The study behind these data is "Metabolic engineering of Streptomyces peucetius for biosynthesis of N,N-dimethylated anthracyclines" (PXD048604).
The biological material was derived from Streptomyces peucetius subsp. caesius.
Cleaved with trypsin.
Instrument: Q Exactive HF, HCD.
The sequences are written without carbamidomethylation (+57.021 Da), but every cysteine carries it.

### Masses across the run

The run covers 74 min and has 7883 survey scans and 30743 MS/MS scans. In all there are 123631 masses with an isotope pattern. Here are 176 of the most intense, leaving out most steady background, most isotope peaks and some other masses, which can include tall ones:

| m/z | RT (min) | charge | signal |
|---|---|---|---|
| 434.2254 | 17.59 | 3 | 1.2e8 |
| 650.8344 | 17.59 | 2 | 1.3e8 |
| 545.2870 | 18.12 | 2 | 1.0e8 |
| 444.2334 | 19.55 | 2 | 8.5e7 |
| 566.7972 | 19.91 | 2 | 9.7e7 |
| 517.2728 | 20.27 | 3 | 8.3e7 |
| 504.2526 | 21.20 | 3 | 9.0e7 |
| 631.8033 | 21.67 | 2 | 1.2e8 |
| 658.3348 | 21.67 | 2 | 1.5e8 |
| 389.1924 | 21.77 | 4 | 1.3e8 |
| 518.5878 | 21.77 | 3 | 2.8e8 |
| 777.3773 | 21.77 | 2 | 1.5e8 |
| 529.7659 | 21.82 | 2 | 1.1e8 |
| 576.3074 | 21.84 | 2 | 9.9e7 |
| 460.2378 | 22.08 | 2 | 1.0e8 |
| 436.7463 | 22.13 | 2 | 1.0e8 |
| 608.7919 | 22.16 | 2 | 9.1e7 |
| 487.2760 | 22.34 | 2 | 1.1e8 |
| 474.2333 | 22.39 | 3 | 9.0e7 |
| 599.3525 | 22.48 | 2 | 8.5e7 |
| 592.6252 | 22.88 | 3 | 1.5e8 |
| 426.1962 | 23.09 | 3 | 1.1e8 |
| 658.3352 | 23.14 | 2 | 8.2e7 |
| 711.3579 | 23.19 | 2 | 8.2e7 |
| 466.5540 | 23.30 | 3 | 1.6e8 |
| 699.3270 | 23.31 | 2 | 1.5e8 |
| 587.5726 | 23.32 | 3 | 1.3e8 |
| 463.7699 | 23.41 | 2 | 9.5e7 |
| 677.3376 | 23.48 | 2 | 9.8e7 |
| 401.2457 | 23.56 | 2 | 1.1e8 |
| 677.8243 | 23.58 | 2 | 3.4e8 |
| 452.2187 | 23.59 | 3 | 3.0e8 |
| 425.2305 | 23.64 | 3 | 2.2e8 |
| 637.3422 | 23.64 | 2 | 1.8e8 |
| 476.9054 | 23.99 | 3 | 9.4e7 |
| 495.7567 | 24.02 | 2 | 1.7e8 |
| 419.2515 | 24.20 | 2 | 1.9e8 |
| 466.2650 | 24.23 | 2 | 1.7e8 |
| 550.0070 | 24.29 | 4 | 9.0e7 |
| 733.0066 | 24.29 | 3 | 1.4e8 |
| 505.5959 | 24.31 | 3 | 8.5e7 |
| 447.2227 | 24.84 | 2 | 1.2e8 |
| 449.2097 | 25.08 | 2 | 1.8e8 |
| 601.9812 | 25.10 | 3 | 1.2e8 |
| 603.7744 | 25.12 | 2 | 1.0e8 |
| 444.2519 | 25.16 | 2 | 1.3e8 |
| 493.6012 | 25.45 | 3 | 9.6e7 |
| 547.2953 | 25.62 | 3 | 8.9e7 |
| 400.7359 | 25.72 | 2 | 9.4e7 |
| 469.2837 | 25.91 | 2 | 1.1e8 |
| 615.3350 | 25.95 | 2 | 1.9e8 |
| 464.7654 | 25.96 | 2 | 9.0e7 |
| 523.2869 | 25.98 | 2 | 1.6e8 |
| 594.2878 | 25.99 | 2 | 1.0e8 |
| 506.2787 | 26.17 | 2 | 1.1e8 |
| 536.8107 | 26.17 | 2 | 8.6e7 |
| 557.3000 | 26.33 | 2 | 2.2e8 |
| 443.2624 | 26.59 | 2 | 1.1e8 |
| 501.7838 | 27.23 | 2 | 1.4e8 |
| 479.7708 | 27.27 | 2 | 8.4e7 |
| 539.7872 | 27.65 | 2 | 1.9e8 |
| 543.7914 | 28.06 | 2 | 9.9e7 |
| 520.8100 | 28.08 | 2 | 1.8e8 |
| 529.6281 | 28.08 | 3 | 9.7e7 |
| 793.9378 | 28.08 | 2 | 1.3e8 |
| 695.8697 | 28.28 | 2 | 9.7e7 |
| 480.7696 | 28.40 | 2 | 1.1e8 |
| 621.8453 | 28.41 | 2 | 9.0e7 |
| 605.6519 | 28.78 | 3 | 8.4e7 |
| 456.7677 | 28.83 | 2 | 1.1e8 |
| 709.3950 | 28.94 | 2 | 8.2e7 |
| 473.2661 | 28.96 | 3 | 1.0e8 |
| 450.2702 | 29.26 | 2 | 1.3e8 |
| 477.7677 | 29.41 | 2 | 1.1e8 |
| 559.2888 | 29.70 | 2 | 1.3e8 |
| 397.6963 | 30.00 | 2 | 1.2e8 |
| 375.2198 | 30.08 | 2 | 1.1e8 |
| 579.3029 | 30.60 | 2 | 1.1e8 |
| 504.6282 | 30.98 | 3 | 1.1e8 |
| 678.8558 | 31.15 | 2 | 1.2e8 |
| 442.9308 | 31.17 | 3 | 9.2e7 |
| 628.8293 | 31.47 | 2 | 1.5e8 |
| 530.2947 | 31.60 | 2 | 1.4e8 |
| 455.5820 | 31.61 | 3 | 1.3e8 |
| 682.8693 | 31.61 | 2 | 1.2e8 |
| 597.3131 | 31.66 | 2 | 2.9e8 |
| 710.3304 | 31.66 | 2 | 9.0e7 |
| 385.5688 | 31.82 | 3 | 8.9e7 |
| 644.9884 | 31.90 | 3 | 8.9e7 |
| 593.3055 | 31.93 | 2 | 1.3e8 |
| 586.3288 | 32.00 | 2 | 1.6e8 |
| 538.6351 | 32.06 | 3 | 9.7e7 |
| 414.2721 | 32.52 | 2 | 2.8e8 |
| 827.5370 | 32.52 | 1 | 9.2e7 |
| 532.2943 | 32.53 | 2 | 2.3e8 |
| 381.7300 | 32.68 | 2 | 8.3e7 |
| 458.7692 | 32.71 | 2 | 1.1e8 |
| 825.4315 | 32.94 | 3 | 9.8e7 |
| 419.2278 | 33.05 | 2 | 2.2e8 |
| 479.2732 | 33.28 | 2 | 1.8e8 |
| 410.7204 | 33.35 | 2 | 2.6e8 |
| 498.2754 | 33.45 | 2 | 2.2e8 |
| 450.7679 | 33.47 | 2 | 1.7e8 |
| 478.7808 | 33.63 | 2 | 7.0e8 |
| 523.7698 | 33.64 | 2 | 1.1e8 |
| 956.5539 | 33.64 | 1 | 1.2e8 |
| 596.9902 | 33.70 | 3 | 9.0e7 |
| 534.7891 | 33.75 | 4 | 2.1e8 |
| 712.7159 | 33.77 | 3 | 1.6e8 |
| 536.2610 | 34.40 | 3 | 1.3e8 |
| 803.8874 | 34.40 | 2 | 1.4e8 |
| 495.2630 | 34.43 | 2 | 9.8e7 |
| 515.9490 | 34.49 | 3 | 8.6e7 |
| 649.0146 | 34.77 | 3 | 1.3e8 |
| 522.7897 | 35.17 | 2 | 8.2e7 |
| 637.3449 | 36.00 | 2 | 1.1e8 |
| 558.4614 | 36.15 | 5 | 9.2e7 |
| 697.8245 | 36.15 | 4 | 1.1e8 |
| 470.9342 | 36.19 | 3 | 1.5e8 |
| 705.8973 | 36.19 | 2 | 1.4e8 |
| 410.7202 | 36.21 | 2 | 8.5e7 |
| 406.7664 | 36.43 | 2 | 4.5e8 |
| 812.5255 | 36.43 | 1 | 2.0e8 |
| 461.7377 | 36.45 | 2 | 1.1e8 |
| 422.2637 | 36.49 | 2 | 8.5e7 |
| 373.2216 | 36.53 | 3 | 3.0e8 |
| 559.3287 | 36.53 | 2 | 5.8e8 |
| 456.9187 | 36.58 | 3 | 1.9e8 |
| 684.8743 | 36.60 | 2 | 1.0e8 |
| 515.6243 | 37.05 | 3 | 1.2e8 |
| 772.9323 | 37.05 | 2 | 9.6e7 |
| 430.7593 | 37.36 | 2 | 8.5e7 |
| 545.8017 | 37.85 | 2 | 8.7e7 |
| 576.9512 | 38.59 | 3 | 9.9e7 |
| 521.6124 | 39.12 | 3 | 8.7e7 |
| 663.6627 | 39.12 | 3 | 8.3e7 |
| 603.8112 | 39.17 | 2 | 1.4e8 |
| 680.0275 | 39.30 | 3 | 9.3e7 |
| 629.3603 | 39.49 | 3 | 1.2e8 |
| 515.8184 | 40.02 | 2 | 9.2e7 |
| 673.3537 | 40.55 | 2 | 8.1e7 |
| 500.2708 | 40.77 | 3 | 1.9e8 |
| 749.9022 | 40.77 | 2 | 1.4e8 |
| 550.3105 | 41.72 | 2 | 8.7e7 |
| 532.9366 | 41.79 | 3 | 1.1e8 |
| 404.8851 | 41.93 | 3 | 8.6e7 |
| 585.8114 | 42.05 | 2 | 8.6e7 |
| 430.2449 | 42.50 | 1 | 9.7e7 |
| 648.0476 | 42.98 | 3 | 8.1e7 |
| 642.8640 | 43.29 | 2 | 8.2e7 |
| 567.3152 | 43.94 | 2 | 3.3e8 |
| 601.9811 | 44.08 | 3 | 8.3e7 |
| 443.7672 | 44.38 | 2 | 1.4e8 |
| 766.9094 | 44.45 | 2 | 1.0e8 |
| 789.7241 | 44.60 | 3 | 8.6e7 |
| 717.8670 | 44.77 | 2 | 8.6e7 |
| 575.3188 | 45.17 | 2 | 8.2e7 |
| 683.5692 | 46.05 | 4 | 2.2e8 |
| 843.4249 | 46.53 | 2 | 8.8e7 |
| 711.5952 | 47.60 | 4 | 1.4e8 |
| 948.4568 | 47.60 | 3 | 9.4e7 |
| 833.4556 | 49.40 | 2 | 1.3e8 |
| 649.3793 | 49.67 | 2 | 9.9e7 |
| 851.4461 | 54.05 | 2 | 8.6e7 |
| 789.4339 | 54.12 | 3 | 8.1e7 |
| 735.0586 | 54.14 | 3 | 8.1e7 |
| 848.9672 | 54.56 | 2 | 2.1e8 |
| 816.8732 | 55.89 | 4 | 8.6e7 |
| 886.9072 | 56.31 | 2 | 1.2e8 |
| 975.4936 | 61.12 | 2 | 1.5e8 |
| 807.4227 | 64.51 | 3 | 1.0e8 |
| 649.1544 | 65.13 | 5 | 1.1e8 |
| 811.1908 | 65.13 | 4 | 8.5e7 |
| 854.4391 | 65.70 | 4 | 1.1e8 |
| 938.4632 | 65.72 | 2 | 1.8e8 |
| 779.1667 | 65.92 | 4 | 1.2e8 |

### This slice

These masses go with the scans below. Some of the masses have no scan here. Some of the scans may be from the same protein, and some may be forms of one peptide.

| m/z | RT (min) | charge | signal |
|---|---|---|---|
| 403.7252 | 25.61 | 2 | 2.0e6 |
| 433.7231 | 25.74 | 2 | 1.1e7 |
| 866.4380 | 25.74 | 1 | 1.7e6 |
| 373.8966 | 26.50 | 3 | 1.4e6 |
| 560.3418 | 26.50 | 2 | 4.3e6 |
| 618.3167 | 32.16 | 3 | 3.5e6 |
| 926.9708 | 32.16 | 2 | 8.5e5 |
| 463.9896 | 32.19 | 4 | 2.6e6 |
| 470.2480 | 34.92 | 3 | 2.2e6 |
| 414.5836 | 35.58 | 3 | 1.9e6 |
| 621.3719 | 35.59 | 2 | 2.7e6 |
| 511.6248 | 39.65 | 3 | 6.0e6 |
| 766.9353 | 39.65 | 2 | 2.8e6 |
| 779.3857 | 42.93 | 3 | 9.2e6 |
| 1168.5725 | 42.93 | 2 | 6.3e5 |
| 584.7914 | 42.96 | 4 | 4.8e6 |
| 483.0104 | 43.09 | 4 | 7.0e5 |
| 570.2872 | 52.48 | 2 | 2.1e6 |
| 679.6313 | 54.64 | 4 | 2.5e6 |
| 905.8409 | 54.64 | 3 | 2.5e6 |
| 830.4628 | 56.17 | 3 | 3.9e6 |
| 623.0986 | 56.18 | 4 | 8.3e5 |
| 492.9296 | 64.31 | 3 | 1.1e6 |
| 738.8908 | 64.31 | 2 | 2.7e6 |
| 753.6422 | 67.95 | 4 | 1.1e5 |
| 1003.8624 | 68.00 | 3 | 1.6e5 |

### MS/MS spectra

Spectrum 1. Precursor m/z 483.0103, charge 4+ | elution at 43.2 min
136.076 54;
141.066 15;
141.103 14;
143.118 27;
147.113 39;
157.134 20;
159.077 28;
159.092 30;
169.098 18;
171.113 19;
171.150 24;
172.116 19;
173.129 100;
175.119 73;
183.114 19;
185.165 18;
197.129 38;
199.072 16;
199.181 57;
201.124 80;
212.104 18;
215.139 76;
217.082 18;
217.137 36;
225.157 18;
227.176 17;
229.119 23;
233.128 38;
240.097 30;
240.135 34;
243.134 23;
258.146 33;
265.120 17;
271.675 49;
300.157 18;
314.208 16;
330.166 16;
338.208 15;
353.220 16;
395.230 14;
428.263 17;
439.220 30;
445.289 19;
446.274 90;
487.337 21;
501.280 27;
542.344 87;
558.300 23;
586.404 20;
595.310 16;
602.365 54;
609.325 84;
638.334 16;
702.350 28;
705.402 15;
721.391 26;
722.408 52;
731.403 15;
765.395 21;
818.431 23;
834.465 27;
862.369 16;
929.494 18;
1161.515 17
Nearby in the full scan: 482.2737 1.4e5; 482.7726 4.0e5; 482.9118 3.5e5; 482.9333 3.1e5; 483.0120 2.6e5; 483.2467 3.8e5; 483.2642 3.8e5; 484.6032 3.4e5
Matched peaks: y1 = 175.119; y4 = 445.289; y5 = 542.344; y5++ = 271.675; y12++ = 702.350; b2 = 227.176; y4-NH3 = 428.263; b4-H2O = 395.230; a2 = 199.181; a3 = 314.208
Hits: {"LLDAIEQRFEGDPAAKR": "90%"}

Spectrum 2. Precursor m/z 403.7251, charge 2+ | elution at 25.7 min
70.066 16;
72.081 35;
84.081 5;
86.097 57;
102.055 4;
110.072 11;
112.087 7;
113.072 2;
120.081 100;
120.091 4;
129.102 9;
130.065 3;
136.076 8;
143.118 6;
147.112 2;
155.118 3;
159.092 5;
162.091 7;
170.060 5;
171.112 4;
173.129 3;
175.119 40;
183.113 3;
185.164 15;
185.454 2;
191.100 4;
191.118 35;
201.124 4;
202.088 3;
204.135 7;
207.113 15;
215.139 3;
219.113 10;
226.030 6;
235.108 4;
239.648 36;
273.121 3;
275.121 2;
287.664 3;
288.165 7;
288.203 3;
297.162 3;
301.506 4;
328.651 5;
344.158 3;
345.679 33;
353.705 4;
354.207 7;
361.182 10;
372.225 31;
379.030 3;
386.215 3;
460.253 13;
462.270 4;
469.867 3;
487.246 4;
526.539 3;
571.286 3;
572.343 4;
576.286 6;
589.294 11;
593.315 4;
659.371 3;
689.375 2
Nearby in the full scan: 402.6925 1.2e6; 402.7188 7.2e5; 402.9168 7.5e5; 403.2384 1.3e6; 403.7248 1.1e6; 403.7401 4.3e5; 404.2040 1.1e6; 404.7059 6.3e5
Matched peaks: y1 = 147.112; y2 = 204.135; y4 = 372.225; y6 = 572.343; y7 = 659.371; b2 = 235.108; y1-H2O = 129.102; a2 = 207.113; immonium P = 70.066; immonium K-NH3 = 84.081; immonium L/I = 86.097; immonium F = 120.081
Hits: {"FSSLPAGK": "95%"}
Source protein: Putative cytochrome P450 (cyp0879, Q70AS1)

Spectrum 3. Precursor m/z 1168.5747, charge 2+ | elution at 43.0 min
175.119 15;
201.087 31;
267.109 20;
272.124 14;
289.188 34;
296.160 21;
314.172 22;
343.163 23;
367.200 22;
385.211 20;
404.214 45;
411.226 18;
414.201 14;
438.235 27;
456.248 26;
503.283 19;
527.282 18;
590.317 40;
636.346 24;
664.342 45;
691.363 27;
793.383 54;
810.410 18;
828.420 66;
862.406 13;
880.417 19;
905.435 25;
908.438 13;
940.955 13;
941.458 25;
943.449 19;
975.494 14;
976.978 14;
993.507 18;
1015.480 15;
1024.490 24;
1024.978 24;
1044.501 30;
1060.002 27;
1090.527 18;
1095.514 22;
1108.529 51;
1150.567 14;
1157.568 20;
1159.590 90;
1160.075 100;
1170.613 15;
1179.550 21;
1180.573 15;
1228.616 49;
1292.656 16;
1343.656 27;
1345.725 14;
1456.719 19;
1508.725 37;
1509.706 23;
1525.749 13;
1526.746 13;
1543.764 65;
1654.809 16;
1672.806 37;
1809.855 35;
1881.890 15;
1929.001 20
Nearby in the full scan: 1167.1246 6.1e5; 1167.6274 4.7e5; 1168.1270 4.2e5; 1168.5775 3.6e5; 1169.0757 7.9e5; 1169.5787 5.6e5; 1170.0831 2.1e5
Matched peaks: y3 = 289.188; y4 = 404.214; y5 = 503.283; y6 = 590.317; y7 = 691.363; y8 = 828.420; y9 = 943.449; y10 = 1044.501; y11 = 1157.568; y12 = 1228.616; y13 = 1343.656; y14 = 1456.719; y15 = 1543.764; y16 = 1672.806; y17 = 1809.855; y17++ = 905.435; y18++ = 940.955; b2 = 201.087; b3 = 314.172; b4 = 385.211; b5 = 456.248; b6 = 527.282; b7 = 664.342; b8 = 793.383; b9 = 880.417; b10 = 993.507; b11 = 1108.529; b12 = 1179.550; b13 = 1292.656; b15 = 1508.725; b20++ = 1024.490; b21++ = 1060.002; b22++ = 1095.514; y8-H2O = 810.410; y15-H2O = 1525.749; y15-NH3 = 1526.746; y16-H2O = 1654.809; b3-H2O = 296.160; b4-H2O = 367.200; b5-H2O = 438.235; b9-H2O = 862.406; b10-H2O = 975.494; b11-H2O = 1090.527; b18-H2O++ = 908.438; b20-H2O++ = 1015.480; a7 = 636.346; prec-NH3++ = 1160.075; internal HE = 267.109; y18++ isotope = 941.458
Hits: {"EALAAAHESLDALTDHTSVDAAK": "99%"}

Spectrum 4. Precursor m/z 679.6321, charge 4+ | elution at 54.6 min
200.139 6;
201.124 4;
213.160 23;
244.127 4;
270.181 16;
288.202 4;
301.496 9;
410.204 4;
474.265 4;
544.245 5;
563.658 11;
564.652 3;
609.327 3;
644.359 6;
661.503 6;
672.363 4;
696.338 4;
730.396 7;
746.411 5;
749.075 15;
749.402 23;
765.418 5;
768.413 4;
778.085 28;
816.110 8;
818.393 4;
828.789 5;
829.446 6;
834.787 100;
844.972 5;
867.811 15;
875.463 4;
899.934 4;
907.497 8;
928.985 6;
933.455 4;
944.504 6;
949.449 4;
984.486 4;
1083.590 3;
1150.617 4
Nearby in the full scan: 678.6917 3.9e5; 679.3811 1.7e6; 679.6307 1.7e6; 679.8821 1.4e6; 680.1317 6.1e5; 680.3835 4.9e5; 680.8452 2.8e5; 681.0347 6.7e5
Matched peaks: y5 = 609.327; y7 = 765.418; y9 = 907.497; y15++ = 844.972; y15+++ = 563.658; y21+++ = 749.075; y22+++ = 778.085; y24+++ = 834.787; y25+++ = 867.811; b2 = 213.160; b3 = 270.181; y12-H2O++ = 644.359; y17-NH3++ = 944.504; internal LS = 201.124
Hits: {"LVGLSGPSVTDRINRLEAAGVITGYR selected as M+1": "90%"}
Source protein: Lrp/AsnC family transcriptional regulator (OGH68_21075, A0ABY6IBX4)

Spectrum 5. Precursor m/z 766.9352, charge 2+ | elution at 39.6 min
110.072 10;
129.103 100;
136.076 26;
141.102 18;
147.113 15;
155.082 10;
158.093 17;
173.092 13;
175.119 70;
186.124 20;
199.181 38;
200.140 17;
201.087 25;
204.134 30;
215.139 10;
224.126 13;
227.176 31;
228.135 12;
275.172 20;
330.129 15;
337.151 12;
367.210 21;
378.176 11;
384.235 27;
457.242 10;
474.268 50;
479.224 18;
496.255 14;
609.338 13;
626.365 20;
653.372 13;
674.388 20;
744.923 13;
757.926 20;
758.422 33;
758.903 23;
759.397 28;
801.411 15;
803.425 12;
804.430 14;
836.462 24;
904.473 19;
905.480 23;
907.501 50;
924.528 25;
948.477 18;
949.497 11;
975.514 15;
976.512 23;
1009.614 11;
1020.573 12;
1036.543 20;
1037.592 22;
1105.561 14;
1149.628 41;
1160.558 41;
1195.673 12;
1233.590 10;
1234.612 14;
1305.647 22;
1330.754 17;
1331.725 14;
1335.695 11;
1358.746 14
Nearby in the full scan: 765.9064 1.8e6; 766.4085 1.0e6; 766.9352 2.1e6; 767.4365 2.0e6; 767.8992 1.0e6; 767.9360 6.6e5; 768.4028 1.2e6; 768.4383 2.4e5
Matched peaks: y1 = 175.119; y4 = 496.255; y5 = 609.338; y8 = 836.462; y9 = 907.501; y10 = 1036.543; y11 = 1149.628; y12++ = 653.372; b2 = 228.135; b3 = 384.235; b5 = 626.365; b9 = 924.528; b12 = 1195.673; b13 = 1358.746; y1-NH3 = 158.093; y3-NH3 = 378.176; y4-NH3 = 479.224; b3-NH3 = 367.210; b10-NH3 = 1020.573; a2 = 200.140; a13 = 1330.754; prec-H2O++ = 757.926; prec-NH3++ = 758.422; internal EA-CO = 173.092; internal EA = 201.087; internal IT = 215.139; immonium Y = 136.076
Hits: {"INRLEAAGVITGYR": "99%"}
Source protein: Lrp/AsnC family transcriptional regulator (OGH68_21075, A0ABY6IBX4)
Another precursor seems to contribute: LLAEEATESIPTTR, 2+, precursor 765.91. Ions: b2 = 227.176; y4 = 474.268; y6 = 674.388; y7 = 803.425; y8 = 904.473; y9 = 975.514

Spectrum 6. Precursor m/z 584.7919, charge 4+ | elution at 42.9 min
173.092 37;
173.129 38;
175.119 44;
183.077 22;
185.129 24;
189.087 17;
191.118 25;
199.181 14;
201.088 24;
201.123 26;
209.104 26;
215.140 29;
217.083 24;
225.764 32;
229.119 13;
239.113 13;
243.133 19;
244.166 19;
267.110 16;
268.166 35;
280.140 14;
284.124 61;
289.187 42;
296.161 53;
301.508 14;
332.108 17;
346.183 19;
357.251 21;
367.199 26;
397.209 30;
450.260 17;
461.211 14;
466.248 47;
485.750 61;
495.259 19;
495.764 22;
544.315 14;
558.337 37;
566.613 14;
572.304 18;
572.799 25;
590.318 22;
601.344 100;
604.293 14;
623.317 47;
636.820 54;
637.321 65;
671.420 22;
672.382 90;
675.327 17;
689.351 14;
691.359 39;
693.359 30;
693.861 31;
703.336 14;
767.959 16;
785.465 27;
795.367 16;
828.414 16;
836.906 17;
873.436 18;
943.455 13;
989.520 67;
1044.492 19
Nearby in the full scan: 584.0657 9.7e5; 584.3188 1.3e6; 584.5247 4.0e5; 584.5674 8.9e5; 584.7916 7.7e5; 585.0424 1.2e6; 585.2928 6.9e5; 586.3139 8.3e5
Same neutral mass as scan 3, in a different charge state and at about the same time. The peaks in common include that scan's b2, y3, y6, y7, y8, y9 and y10.
Matched peaks: y3 = 289.187; y6 = 590.318; y7 = 691.359; y7++ = 346.183; y8 = 828.414; y9 = 943.455; y10 = 1044.492; y16++ = 836.906; b2 = 201.088; y2-NH3 = 201.123; y6-H2O = 572.304; b2-H2O = 183.077; b3-H2O = 296.161; b4-H2O = 367.199; a2 = 173.092; internal AAH = 280.140
Hits: {"EALAAAHESLDALTDHTSVDAAK": "90%"}

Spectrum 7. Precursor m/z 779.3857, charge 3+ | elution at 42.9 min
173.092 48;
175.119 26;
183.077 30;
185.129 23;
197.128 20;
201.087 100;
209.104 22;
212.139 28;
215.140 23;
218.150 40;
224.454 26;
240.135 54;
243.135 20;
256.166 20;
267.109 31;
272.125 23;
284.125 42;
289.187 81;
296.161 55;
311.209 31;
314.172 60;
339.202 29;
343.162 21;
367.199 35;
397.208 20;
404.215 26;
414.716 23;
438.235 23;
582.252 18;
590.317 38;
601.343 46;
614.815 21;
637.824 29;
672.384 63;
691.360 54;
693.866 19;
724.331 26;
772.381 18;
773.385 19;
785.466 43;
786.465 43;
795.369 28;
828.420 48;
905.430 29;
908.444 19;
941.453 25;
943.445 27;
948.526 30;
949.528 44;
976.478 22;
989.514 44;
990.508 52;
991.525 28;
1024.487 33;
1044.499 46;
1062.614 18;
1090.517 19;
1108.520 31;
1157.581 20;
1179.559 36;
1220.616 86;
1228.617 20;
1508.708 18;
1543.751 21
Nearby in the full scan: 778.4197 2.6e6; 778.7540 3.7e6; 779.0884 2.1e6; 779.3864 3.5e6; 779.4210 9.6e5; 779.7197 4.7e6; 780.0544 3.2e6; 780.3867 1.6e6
The same neutral mass as scan 3, in a different charge state and at about the same time. Recurring here: that scan's y7, y8, y9, y10, y11, y12, y15 and y17++.
Matched peaks: y2 = 218.150; y3 = 289.187; y4 = 404.215; y6 = 590.317; y7 = 691.360; y8 = 828.420; y8++ = 414.716; y9 = 943.445; y10 = 1044.499; y11 = 1157.581; y12 = 1228.617; y12++ = 614.815; y15 = 1543.751; y15++ = 772.381; y17++ = 905.430; y19++ = 976.478; b2 = 201.087; b3 = 314.172; b11 = 1108.520; b12 = 1179.559; b15 = 1508.708; b20++ = 1024.487; y5-H2O++ = 243.135; b2-H2O = 183.077; b3-H2O = 296.161; b4-H2O = 367.199; b5-H2O = 438.235; b11-H2O = 1090.517; b13-H2O++ = 637.824; b18-H2O++ = 908.444; a2 = 173.092; prec-H2O+++ = 773.385; internal AL = 185.129; internal LT-H2O = 197.128; internal AH = 209.104; internal LT = 215.140; internal ALA = 256.166; internal HE = 267.109
Hits: {"EALAAAHESLDALTDHTSVDAAK": "99%"}
Another precursor seems to contribute: HLRPVAEGEPGELYIAGGQLAR, 3+, precursor 778.42. Ions: y1 = 175.119; y6 = 601.343; y7 = 672.384; y8 = 785.466; y9 = 948.526; b9 = 989.514

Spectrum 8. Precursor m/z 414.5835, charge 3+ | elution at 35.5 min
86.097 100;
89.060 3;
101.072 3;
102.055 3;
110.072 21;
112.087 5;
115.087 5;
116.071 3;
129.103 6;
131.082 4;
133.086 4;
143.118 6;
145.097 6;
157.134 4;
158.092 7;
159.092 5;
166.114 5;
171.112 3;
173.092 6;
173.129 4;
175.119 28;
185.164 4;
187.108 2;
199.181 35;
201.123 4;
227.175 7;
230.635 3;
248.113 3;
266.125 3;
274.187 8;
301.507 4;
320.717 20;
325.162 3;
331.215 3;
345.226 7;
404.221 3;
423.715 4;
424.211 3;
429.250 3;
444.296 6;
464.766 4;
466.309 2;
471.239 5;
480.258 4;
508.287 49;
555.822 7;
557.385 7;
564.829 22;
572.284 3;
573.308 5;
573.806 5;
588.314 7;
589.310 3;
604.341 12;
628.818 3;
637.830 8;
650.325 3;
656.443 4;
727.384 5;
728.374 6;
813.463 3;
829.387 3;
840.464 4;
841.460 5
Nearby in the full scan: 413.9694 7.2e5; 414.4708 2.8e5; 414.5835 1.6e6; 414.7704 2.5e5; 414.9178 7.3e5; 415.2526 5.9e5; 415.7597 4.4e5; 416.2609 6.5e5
Matched peaks: y1 = 175.119; y3 = 345.226; y5 = 588.314; y7++ = 429.250; y8++ = 464.766; y9++ = 508.287; y10++ = 564.829; b2 = 227.175; y1-NH3 = 158.092; y6-NH3 = 727.384; y7-NH3 = 840.464; y10-H2O++ = 555.822; a2 = 199.181; internal GL-CO = 143.118; internal GL = 171.112; internal LS-CO = 173.129; internal LS = 201.123; immonium L/I = 86.097; immonium E = 102.055; immonium R-NH3 = 112.087
Hits: {"LLSALRNEGLR": "99%"}

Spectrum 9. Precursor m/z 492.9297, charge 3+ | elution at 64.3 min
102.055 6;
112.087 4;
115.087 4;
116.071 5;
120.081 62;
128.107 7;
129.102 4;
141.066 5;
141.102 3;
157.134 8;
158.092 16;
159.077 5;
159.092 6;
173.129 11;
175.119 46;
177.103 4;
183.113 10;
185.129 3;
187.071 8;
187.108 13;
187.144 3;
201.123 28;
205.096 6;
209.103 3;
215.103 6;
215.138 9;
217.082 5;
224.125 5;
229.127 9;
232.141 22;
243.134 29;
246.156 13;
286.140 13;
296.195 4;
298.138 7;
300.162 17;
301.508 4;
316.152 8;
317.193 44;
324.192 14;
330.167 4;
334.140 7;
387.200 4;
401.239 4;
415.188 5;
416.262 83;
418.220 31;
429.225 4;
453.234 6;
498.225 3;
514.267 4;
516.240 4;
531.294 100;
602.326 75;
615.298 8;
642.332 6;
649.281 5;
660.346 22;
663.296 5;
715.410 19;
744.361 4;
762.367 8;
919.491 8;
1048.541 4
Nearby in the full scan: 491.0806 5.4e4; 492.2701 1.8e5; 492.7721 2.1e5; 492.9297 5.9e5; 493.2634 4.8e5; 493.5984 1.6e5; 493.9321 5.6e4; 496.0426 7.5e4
Matched peaks: y1 = 175.119; y2 = 246.156; y3 = 317.193; y4 = 416.262; y5 = 531.294; y6 = 602.326; y7 = 715.410; y9 = 919.491; y10 = 1048.541; b2 = 201.123; b3 = 316.152; b6 = 615.298; b7 = 762.367; y1-NH3 = 158.092; y2-NH3 = 229.127; y5-NH3 = 514.267; b2-H2O = 183.113; b3-H2O = 298.138; b7-H2O = 744.361; a2 = 173.129; internal LA-CO = 157.134; internal EG-CO = 159.077; internal GF-CO = 177.103; internal LA = 185.129; internal EG = 187.071; internal DV-CO = 187.108; internal GF = 205.096; internal DV = 215.103; internal IE-CO = 215.138; internal TD = 217.082; internal IE = 243.134; internal ADV = 286.140; internal TDI = 330.167; internal EGF = 334.140; immonium E = 102.055; immonium R-NH3 = 112.087; immonium F = 120.081
Hits: {"VTDIEGFLADVAAR": "99%"}

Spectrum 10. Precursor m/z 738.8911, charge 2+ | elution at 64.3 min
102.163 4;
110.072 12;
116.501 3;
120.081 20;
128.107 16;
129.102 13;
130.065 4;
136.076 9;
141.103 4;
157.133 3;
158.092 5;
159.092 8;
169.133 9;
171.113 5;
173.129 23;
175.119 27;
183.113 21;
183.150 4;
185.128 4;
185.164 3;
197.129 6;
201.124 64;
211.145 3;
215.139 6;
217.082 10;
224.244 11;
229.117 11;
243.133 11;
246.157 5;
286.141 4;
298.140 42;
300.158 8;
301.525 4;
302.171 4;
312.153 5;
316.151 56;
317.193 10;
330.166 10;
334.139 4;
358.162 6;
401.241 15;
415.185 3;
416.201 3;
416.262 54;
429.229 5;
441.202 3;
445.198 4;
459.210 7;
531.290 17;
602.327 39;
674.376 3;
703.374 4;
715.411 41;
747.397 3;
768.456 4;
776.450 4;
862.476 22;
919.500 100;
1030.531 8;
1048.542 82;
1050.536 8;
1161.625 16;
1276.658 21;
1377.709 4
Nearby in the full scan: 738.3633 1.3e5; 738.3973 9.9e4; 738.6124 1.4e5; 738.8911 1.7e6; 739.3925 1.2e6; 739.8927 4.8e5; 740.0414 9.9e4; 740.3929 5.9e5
The same neutral mass as scan 9, at another charge and at about the same time. Shared peaks include scan 9's y2, y3, y4, y5, y6, y7, y9 and y10.
Matched peaks: y1 = 175.119; y2 = 246.157; y3 = 317.193; y4 = 416.262; y5 = 531.290; y6 = 602.327; y7 = 715.411; y8 = 862.476; y9 = 919.500; y10 = 1048.542; y11 = 1161.625; y12 = 1276.658; y13 = 1377.709; b2 = 201.124; b3 = 316.151; y1-NH3 = 158.092; y10-H2O = 1030.531; b2-H2O = 183.113; b3-H2O = 298.140; a2 = 173.129; internal LA-CO = 157.133; internal VA = 171.113; internal LA = 185.128; internal IE-CO = 215.139; internal TD = 217.082; internal DI = 229.117; internal IE = 243.133; internal ADV = 286.141; internal IEG = 300.158; internal TDI-H2O = 312.153; internal TDI = 330.166; internal EGF = 334.139; internal DIE = 358.162; internal DIEG = 415.185; internal TDIE = 459.210; immonium F = 120.081
Hits: {"VTDIEGFLADVAAR": "99%"}

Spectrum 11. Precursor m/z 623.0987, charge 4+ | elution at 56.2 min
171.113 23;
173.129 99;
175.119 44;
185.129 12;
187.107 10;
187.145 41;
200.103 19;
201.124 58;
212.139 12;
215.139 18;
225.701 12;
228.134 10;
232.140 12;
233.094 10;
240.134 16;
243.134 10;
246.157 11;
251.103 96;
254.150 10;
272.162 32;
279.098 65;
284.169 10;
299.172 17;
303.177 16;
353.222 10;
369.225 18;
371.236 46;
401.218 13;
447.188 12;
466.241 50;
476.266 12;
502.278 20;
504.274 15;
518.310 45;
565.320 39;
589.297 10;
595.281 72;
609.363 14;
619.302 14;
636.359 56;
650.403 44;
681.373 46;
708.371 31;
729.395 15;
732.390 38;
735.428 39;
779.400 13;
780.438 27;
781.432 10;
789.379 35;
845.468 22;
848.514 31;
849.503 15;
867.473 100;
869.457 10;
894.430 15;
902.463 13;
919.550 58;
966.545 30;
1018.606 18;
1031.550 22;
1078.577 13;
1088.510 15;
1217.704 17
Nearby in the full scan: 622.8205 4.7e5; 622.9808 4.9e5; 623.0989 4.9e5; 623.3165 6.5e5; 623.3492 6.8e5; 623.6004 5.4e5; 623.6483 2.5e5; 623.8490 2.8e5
Matched peaks: y1 = 175.119; y5 = 565.320; y6 = 636.359; y7 = 735.428; y8 = 848.514; y9 = 919.550; y10 = 1018.606; y12 = 1217.704; y12++ = 609.363; b2 = 201.124; b3 = 272.162; b4 = 371.236; b3-H2O = 254.150; b4-H2O = 353.222; a2 = 173.129; internal VAG = 228.134; internal QGI = 299.172
Hits: {"TVAVVGTGTMGQGIAQVALVAGHPVR": "90%"}

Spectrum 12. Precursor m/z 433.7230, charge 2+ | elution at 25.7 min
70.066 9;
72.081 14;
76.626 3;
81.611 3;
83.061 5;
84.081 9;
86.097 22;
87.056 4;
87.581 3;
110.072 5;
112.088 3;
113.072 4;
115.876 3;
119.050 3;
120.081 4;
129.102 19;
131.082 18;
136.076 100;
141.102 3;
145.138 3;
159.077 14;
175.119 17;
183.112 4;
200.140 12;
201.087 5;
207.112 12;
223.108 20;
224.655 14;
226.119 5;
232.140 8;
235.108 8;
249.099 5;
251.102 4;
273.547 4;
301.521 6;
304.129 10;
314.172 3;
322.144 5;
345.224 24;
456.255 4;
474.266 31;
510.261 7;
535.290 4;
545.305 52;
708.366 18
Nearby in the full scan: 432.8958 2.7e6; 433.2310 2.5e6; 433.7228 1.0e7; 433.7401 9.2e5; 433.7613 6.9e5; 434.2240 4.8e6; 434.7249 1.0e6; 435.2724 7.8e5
Matched peaks: y1 = 175.119; y2 = 232.140; y3 = 345.224; y4 = 474.266; y5 = 545.305; y6 = 708.366; b2 = 159.077; b3 = 322.144; y4-H2O = 456.255; b3-H2O = 304.129; a2 = 131.082; internal AE = 201.087; internal YA-CO = 207.112; internal SY-CO = 223.108; internal YA = 235.108; internal SY = 251.102; internal AEL = 314.172; immonium L/I = 86.097; immonium R-NH3 = 112.088; immonium Y = 136.076
Hits: {"ASYAELGR": "99%"}
Source protein: Lrp/AsnC family transcriptional regulator (OGH68_21075, A0ABY6IBX4)

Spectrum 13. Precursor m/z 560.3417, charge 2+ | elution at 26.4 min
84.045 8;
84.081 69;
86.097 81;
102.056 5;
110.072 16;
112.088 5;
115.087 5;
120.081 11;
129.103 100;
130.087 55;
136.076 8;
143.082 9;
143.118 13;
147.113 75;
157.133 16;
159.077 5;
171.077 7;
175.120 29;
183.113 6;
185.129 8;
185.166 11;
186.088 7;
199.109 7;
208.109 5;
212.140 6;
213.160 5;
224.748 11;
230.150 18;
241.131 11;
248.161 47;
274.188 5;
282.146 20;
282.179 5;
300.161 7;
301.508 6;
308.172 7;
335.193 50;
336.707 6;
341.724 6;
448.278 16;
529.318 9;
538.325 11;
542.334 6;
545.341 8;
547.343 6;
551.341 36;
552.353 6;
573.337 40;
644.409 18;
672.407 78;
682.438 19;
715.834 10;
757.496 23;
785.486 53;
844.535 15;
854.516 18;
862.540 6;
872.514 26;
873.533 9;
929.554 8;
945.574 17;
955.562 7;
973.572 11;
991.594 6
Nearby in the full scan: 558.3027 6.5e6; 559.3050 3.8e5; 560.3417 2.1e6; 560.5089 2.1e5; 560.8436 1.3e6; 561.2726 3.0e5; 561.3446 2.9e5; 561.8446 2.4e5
Matched peaks: y1 = 147.113; y2 = 248.161; y3 = 335.193; y4 = 448.278; y5 = 547.343; b5 = 573.337; b6 = 672.407; b6++ = 336.707; b7 = 785.486; b8 = 872.514; b9 = 973.572; y1-H2O = 129.103; y1-NH3 = 130.087; y2-H2O = 230.150; b2-NH3 = 241.131; b8-H2O = 854.516; b9-H2O = 955.562; a5 = 545.341; a6 = 644.409; a7 = 757.496; a9 = 945.574; prec-H2O++ = 551.341; internal IV-CO = 185.166; internal IV = 213.160; immonium K-NH3 = 84.081; immonium L/I = 86.097; immonium R-NH3 = 112.088
Hits: {"TRTTIVLSTK": "99%"}
Source protein: Lrp/AsnC family transcriptional regulator (OGH68_21075, A0ABY6IBX4)

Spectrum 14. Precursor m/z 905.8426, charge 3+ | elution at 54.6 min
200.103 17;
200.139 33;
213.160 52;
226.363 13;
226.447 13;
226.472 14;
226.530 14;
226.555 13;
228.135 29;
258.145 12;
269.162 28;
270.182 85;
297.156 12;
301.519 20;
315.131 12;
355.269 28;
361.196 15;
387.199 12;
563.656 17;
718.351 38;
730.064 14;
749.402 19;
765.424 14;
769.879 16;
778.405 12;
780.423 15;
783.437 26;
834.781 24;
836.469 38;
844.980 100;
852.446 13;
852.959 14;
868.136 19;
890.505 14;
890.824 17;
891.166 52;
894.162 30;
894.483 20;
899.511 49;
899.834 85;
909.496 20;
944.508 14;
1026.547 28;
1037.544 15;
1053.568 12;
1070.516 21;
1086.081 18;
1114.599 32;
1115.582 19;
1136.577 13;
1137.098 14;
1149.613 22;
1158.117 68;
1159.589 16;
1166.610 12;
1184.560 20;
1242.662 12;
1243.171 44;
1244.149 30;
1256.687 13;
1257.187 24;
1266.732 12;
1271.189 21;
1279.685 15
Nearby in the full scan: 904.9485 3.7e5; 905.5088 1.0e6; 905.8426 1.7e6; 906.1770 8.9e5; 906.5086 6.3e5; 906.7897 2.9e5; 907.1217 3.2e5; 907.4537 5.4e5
Matched peaks: y7 = 765.424; y8 = 836.469; y11 = 1149.613; y15++ = 844.980; y22++ = 1166.610; y24+++ = 834.781; b2 = 213.160; b3 = 270.182; b11 = 1026.547; b15++ = 783.437; b21++ = 1053.568; y17-NH3++ = 944.508; y19-NH3++ = 1037.544; y20-NH3++ = 1086.081; y21-NH3++ = 1114.599; y22-NH3++ = 1158.117; y24-H2O++ = 1242.662; y24-NH3++ = 1243.171; prec-H2O+++ = 899.511; prec-NH3+++ = 899.834; internal AAG = 200.103; internal IN-CO = 200.139; internal IN = 228.135; internal GLS = 258.145
Hits: {"LVGLSGPSVTDRINRLEAAGVITGYR selected as M+1": "90%"}
Source protein: Lrp/AsnC family transcriptional regulator (OGH68_21075, A0ABY6IBX4)

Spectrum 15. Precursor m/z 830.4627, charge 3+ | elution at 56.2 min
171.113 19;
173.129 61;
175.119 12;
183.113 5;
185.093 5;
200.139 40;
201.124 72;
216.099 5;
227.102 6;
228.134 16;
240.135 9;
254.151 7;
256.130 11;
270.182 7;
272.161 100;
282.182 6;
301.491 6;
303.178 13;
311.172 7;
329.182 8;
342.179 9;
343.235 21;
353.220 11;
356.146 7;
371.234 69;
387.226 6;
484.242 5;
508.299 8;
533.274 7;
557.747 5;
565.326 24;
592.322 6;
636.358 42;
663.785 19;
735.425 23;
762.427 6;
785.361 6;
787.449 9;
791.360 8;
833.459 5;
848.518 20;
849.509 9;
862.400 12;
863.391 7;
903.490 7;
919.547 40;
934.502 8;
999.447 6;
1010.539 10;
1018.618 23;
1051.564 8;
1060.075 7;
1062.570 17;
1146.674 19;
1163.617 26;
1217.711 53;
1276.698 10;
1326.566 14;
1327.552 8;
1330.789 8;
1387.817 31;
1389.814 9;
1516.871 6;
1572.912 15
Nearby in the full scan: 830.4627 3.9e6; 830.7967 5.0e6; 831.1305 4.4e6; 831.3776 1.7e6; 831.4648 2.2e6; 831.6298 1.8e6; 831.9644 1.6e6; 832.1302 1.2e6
Same neutral mass as scan 11, in a different charge state and at about the same time. Recurring here: scan 11's y1, y5, y6, y7, y8, y9, y10 and y12.
Matched peaks: y1 = 175.119; y4 = 508.299; y5 = 565.326; y6 = 636.358; y7 = 735.425; y8 = 848.518; y9 = 919.547; y10 = 1018.618; y11 = 1146.674; y12 = 1217.711; y13 = 1330.789; y14 = 1387.817; y16 = 1572.912; y21++ = 1010.539; b2 = 201.124; b3 = 272.161; b4 = 371.234; b23++ = 1060.075; b2-H2O = 183.113; b3-H2O = 254.151; b4-H2O = 353.220; b23-NH3++ = 1051.564; a2 = 173.129; a4 = 343.235; internal VA = 171.113; internal QV-CO = 200.139; internal GTG = 216.099; internal QV = 228.134; internal VAV = 270.182
Hits: {"TVAVVGTGTMGQGIAQVALVAGHPVR": "99%"}

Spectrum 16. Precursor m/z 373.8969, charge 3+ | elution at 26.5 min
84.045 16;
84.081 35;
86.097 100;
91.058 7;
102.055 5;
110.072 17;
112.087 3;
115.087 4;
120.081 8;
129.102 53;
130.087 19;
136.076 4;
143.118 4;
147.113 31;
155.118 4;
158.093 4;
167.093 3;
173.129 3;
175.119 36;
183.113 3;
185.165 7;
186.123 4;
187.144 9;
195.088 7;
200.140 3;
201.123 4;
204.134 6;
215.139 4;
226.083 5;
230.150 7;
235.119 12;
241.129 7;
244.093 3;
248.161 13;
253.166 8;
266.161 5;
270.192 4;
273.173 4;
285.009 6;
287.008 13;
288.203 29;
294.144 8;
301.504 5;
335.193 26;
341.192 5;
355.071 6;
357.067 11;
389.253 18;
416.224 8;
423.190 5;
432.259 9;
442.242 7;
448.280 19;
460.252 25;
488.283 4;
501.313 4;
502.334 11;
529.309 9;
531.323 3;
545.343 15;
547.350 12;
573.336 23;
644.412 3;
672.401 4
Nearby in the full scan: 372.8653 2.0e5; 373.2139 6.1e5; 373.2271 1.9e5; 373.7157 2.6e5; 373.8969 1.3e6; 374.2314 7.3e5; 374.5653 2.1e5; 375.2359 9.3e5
Same neutral mass as scan 13, at another charge and at about the same time. Recurring here: scan 13's b5, b6, y1, y2, y3, y4 and y5.
Matched peaks: y1 = 147.113; y2 = 248.161; y3 = 335.193; y4 = 448.280; y5 = 547.350; b4 = 460.252; b5 = 573.336; b6 = 672.401; y1-H2O = 129.102; y1-NH3 = 130.087; y2-H2O = 230.150; b2-NH3 = 241.129; b3-H2O = 341.192; b4-H2O = 442.242; a4 = 432.259; a5 = 545.343; a6 = 644.412; immonium K-NH3 = 84.081; immonium L/I = 86.097; immonium R-NH3 = 112.087
Hits: {"TRTTIVLSTK": "99%"}
Source protein: Lrp/AsnC family transcriptional regulator (OGH68_21075, A0ABY6IBX4)

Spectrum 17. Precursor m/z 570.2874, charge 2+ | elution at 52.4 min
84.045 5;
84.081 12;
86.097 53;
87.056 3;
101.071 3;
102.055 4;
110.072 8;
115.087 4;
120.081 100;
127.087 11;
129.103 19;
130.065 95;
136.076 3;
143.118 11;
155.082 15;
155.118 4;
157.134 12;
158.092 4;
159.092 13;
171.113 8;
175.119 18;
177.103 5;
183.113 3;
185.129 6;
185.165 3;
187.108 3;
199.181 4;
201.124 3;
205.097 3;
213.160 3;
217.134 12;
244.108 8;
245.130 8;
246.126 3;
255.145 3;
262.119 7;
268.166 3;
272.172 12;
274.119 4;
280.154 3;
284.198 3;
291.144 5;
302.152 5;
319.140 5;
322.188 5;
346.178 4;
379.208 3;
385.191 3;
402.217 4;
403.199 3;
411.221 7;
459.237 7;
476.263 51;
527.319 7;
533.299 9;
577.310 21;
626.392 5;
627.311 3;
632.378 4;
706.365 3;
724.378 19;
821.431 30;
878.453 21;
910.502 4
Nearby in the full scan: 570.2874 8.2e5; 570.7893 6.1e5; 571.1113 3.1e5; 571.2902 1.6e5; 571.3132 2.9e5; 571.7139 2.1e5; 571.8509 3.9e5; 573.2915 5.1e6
Matched peaks: y1 = 175.119; y2 = 322.188; y3 = 379.208; y4 = 476.263; y5 = 577.310; y6 = 724.378; y7 = 821.431; y7++ = 411.221; y8 = 878.453; b3 = 262.119; b4 = 319.140; y1-NH3 = 158.092; y4-NH3 = 459.237; y5-H2O++ = 280.154; y6-H2O = 706.365; y7-H2O++ = 402.217; b3-H2O = 244.108; a2 = 87.056; a4 = 291.144; internal GP-CO = 127.087; internal GP = 155.082; internal GF-CO = 177.103; internal GF = 205.097; internal PF-CO = 217.134; internal PF = 245.130; internal FGP = 302.152; internal PFT = 346.178; internal GPFT = 403.199; immonium F = 120.081
Hits: {"GGFGPFTPGFR": "99%"}

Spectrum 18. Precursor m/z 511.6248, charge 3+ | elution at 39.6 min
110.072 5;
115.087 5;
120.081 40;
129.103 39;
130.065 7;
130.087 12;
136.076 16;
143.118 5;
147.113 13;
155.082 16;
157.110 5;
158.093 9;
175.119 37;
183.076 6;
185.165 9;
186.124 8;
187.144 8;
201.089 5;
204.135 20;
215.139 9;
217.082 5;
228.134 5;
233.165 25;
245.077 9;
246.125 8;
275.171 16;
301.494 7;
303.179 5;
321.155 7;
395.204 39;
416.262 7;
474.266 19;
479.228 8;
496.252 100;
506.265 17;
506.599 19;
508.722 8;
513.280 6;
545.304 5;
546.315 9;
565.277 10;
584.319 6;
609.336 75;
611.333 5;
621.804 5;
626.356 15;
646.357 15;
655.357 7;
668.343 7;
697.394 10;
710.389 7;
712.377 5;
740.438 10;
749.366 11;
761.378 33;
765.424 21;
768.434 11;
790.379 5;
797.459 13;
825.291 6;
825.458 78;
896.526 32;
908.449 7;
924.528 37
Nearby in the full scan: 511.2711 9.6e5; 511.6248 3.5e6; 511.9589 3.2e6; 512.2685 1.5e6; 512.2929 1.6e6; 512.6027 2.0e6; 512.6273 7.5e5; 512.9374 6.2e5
The same neutral mass as scan 5, in a different charge state and at about the same time. The peaks in common include that scan's b2, b5, b9, y1, y4 and y5.
Matched peaks: y1 = 175.119; y3 = 395.204; y4 = 496.252; y5 = 609.336; y7 = 765.424; y13++ = 710.389; b2 = 228.134; b5 = 626.356; b6 = 697.394; b7 = 768.434; b8 = 825.458; b9 = 924.528; y1-H2O = 157.110; y1-NH3 = 158.093; y2-NH3 = 321.155; y4-NH3 = 479.228; a7 = 740.438; a8 = 797.459; a9 = 896.526; internal EA-H2O = 183.076; internal IT-CO = 187.144; internal EA = 201.089; internal IT = 215.139; internal NRLE = 513.280; immonium Y = 136.076
Hits: {"INRLEAAGVITGYR": "99%"}
Source protein: Lrp/AsnC family transcriptional regulator (OGH68_21075, A0ABY6IBX4)

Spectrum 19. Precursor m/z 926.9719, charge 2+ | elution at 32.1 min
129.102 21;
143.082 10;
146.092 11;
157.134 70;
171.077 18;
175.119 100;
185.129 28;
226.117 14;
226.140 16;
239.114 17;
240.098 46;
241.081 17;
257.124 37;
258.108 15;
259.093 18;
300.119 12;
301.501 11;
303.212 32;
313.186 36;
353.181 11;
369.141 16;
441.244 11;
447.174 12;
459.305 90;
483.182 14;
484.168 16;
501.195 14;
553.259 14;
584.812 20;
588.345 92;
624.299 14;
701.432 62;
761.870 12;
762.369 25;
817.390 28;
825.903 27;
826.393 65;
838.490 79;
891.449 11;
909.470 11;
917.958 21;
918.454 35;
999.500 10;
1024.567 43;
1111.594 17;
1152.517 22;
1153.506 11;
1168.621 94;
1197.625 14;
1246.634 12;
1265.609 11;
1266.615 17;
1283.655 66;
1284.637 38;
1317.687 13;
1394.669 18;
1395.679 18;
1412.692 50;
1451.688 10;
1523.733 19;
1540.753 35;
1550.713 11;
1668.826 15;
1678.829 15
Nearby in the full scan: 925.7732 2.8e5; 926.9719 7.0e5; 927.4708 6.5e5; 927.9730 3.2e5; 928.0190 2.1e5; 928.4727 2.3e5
Matched peaks: y1 = 175.119; y2 = 303.212; y4 = 459.305; y5 = 588.345; y6 = 701.432; y7 = 838.490; y8 = 1024.567; y9 = 1111.594; y10 = 1168.621; y10++ = 584.812; y11 = 1283.655; y12 = 1412.692; y13 = 1540.753; y14 = 1668.826; y15++ = 891.449; b2 = 185.129; b3 = 313.186; b4 = 441.244; b10 = 1152.517; b11 = 1265.609; b14 = 1550.713; b15 = 1678.829; y11-NH3 = 1266.615; y12-H2O = 1394.669; y12-NH3 = 1395.679; y13-NH3 = 1523.733; y13-H2O++ = 761.870; y13-NH3++ = 762.369; y14-H2O++ = 825.903; y14-NH3++ = 826.393; b5-NH3 = 553.259; b11-H2O++ = 624.299; a2 = 157.134; prec-H2O++ = 917.958; prec-NH3++ = 918.454; internal QE-H2O = 240.098; internal QQ = 257.124; internal QE = 258.108; internal QQED = 501.195
Hits: {"AIQQEDGSWHIEGVKR": "99%"}

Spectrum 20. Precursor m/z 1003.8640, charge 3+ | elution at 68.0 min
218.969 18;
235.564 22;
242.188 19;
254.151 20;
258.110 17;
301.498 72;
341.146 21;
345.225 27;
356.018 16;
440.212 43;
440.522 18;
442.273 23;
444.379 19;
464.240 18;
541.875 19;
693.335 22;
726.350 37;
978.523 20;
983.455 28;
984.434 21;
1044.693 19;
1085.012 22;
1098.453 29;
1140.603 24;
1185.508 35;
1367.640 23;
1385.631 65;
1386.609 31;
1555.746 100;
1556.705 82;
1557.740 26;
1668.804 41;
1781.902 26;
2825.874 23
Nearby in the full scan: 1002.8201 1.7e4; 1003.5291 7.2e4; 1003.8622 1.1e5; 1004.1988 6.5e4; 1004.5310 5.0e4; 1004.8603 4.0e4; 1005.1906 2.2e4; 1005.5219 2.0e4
Matched peaks: y3 = 345.225; y6 = 726.350; y9 = 983.455; y11 = 1185.508; y13 = 1385.631; y15 = 1555.746; y16 = 1668.804; y17 = 1781.902; y23++ = 1140.603; y13-H2O = 1367.640; b3-H2O = 254.151; b5-H2O = 440.212; internal DAA = 258.110
Hits: {"ATVDAASLGLGVTALIGISLSDAADHEDVAR selected as M+1": "90%"}
Source protein: Lrp/AsnC family transcriptional regulator (OGH68_21075, A0ABY6IBX4)

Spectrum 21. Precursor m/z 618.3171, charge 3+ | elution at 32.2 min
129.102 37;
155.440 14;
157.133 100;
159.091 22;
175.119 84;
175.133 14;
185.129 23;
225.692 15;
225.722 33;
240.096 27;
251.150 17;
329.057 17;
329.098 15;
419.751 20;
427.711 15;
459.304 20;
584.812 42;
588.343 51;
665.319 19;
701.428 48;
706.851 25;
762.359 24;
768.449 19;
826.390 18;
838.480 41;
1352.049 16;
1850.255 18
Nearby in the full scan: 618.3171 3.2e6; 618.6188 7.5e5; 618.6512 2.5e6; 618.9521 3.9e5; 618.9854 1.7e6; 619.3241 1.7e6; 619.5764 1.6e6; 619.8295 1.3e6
The same neutral mass as scan 19, at another charge and at about the same time. Recurring here: that scan's b2, y1, y4, y5, y6, y7 and y10++.
Matched peaks: y1 = 175.119; y4 = 459.304; y5 = 588.343; y6 = 701.428; y7 = 838.480; y7++ = 419.751; y10++ = 584.812; y12++ = 706.851; b2 = 185.129; y13-NH3++ = 762.359; y14-NH3++ = 826.390; a2 = 157.133; internal HI = 251.150; immonium W = 159.091
Hits: {"AIQQEDGSWHIEGVKR": "99%"}

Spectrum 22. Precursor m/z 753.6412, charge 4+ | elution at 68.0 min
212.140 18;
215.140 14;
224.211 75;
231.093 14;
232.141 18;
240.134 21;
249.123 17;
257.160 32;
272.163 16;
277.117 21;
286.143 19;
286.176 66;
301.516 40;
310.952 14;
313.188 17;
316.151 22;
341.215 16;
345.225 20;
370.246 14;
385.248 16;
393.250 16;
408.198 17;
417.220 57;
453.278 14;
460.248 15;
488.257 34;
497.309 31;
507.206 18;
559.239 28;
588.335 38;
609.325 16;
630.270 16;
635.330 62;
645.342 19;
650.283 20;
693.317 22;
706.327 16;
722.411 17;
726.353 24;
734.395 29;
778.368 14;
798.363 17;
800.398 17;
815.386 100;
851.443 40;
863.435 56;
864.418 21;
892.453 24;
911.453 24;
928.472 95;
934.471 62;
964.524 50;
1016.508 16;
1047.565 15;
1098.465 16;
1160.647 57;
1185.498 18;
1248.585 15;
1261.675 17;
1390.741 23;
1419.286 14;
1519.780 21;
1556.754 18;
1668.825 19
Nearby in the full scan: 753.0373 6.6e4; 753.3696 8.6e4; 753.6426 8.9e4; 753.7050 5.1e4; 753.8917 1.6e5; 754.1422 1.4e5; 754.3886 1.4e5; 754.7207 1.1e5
Matched peaks: y3 = 345.225; y4 = 460.248; y6 = 726.353; y10 = 1098.465; y11 = 1185.498; y13++ = 693.317; y15++ = 778.368; y16 = 1668.825; b3 = 272.163; y5-H2O++ = 286.143
Hits: {"ATVDAASLGLGVTALIGISLSDAADHEDVAR selected as M+3": "85%", "other": "15%"}
Source protein: Lrp/AsnC family transcriptional regulator (OGH68_21075, A0ABY6IBX4)

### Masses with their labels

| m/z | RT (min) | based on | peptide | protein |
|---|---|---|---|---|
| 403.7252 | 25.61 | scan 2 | FSSLPAGK | Putative cytochrome P450 (Q70AS1) |
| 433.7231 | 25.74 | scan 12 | ASYAELGR | Lrp/AsnC family transcriptional regulator (A0ABY6IBX4) |
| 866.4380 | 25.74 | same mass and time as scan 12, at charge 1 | ASYAELGR | Lrp/AsnC family transcriptional regulator (A0ABY6IBX4) |
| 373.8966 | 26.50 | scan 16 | TRTTIVLSTK | Lrp/AsnC family transcriptional regulator (A0ABY6IBX4) |
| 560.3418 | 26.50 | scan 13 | TRTTIVLSTK | Lrp/AsnC family transcriptional regulator (A0ABY6IBX4) |
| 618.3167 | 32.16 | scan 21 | AIQQEDGSWHIEGVKR | - |
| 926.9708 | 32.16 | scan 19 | AIQQEDGSWHIEGVKR | - |
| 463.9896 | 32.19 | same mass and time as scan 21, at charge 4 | AIQQEDGSWHIEGVKR | - |
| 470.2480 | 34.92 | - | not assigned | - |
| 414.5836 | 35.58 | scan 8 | LLSALRNEGLR | - |
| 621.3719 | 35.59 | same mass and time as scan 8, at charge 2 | LLSALRNEGLR | - |
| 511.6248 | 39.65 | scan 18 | INRLEAAGVITGYR | Lrp/AsnC family transcriptional regulator (A0ABY6IBX4) |
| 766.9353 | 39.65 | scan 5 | INRLEAAGVITGYR | Lrp/AsnC family transcriptional regulator (A0ABY6IBX4) |
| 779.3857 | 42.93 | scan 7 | EALAAAHESLDALTDHTSVDAAK | - |
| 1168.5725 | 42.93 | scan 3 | EALAAAHESLDALTDHTSVDAAK | - |
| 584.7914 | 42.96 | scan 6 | EALAAAHESLDALTDHTSVDAAK | - |
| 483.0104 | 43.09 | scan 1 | LLDAIEQRFEGDPAAKR | - |
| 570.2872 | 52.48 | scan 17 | GGFGPFTPGFR | - |
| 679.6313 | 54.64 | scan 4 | LVGLSGPSVTDRINRLEAAGVITGYR selected as M+1 | Lrp/AsnC family transcriptional regulator (A0ABY6IBX4) |
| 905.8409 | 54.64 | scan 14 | LVGLSGPSVTDRINRLEAAGVITGYR selected as M+1 | Lrp/AsnC family transcriptional regulator (A0ABY6IBX4) |
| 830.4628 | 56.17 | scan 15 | TVAVVGTGTMGQGIAQVALVAGHPVR | - |
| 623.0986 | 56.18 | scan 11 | TVAVVGTGTMGQGIAQVALVAGHPVR | - |
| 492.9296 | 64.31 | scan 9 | VTDIEGFLADVAAR | - |
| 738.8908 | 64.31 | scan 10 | VTDIEGFLADVAAR | - |
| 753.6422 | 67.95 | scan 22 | ATVDAASLGLGVTALIGISLSDAADHEDVAR selected as M+3 | Lrp/AsnC family transcriptional regulator (A0ABY6IBX4) |
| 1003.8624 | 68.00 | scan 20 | ATVDAASLGLGVTALIGISLSDAADHEDVAR selected as M+1 | Lrp/AsnC family transcriptional regulator (A0ABY6IBX4) |

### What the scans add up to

- Scans 4, 5, 12, 13, 14, 16, 18, 20 and 22: 5 peptides of Lrp/AsnC family transcriptional regulator (OGH68_21075, A0ABY6IBX4). These scans cover residues 18-82 and 130-139 of its 151 residues.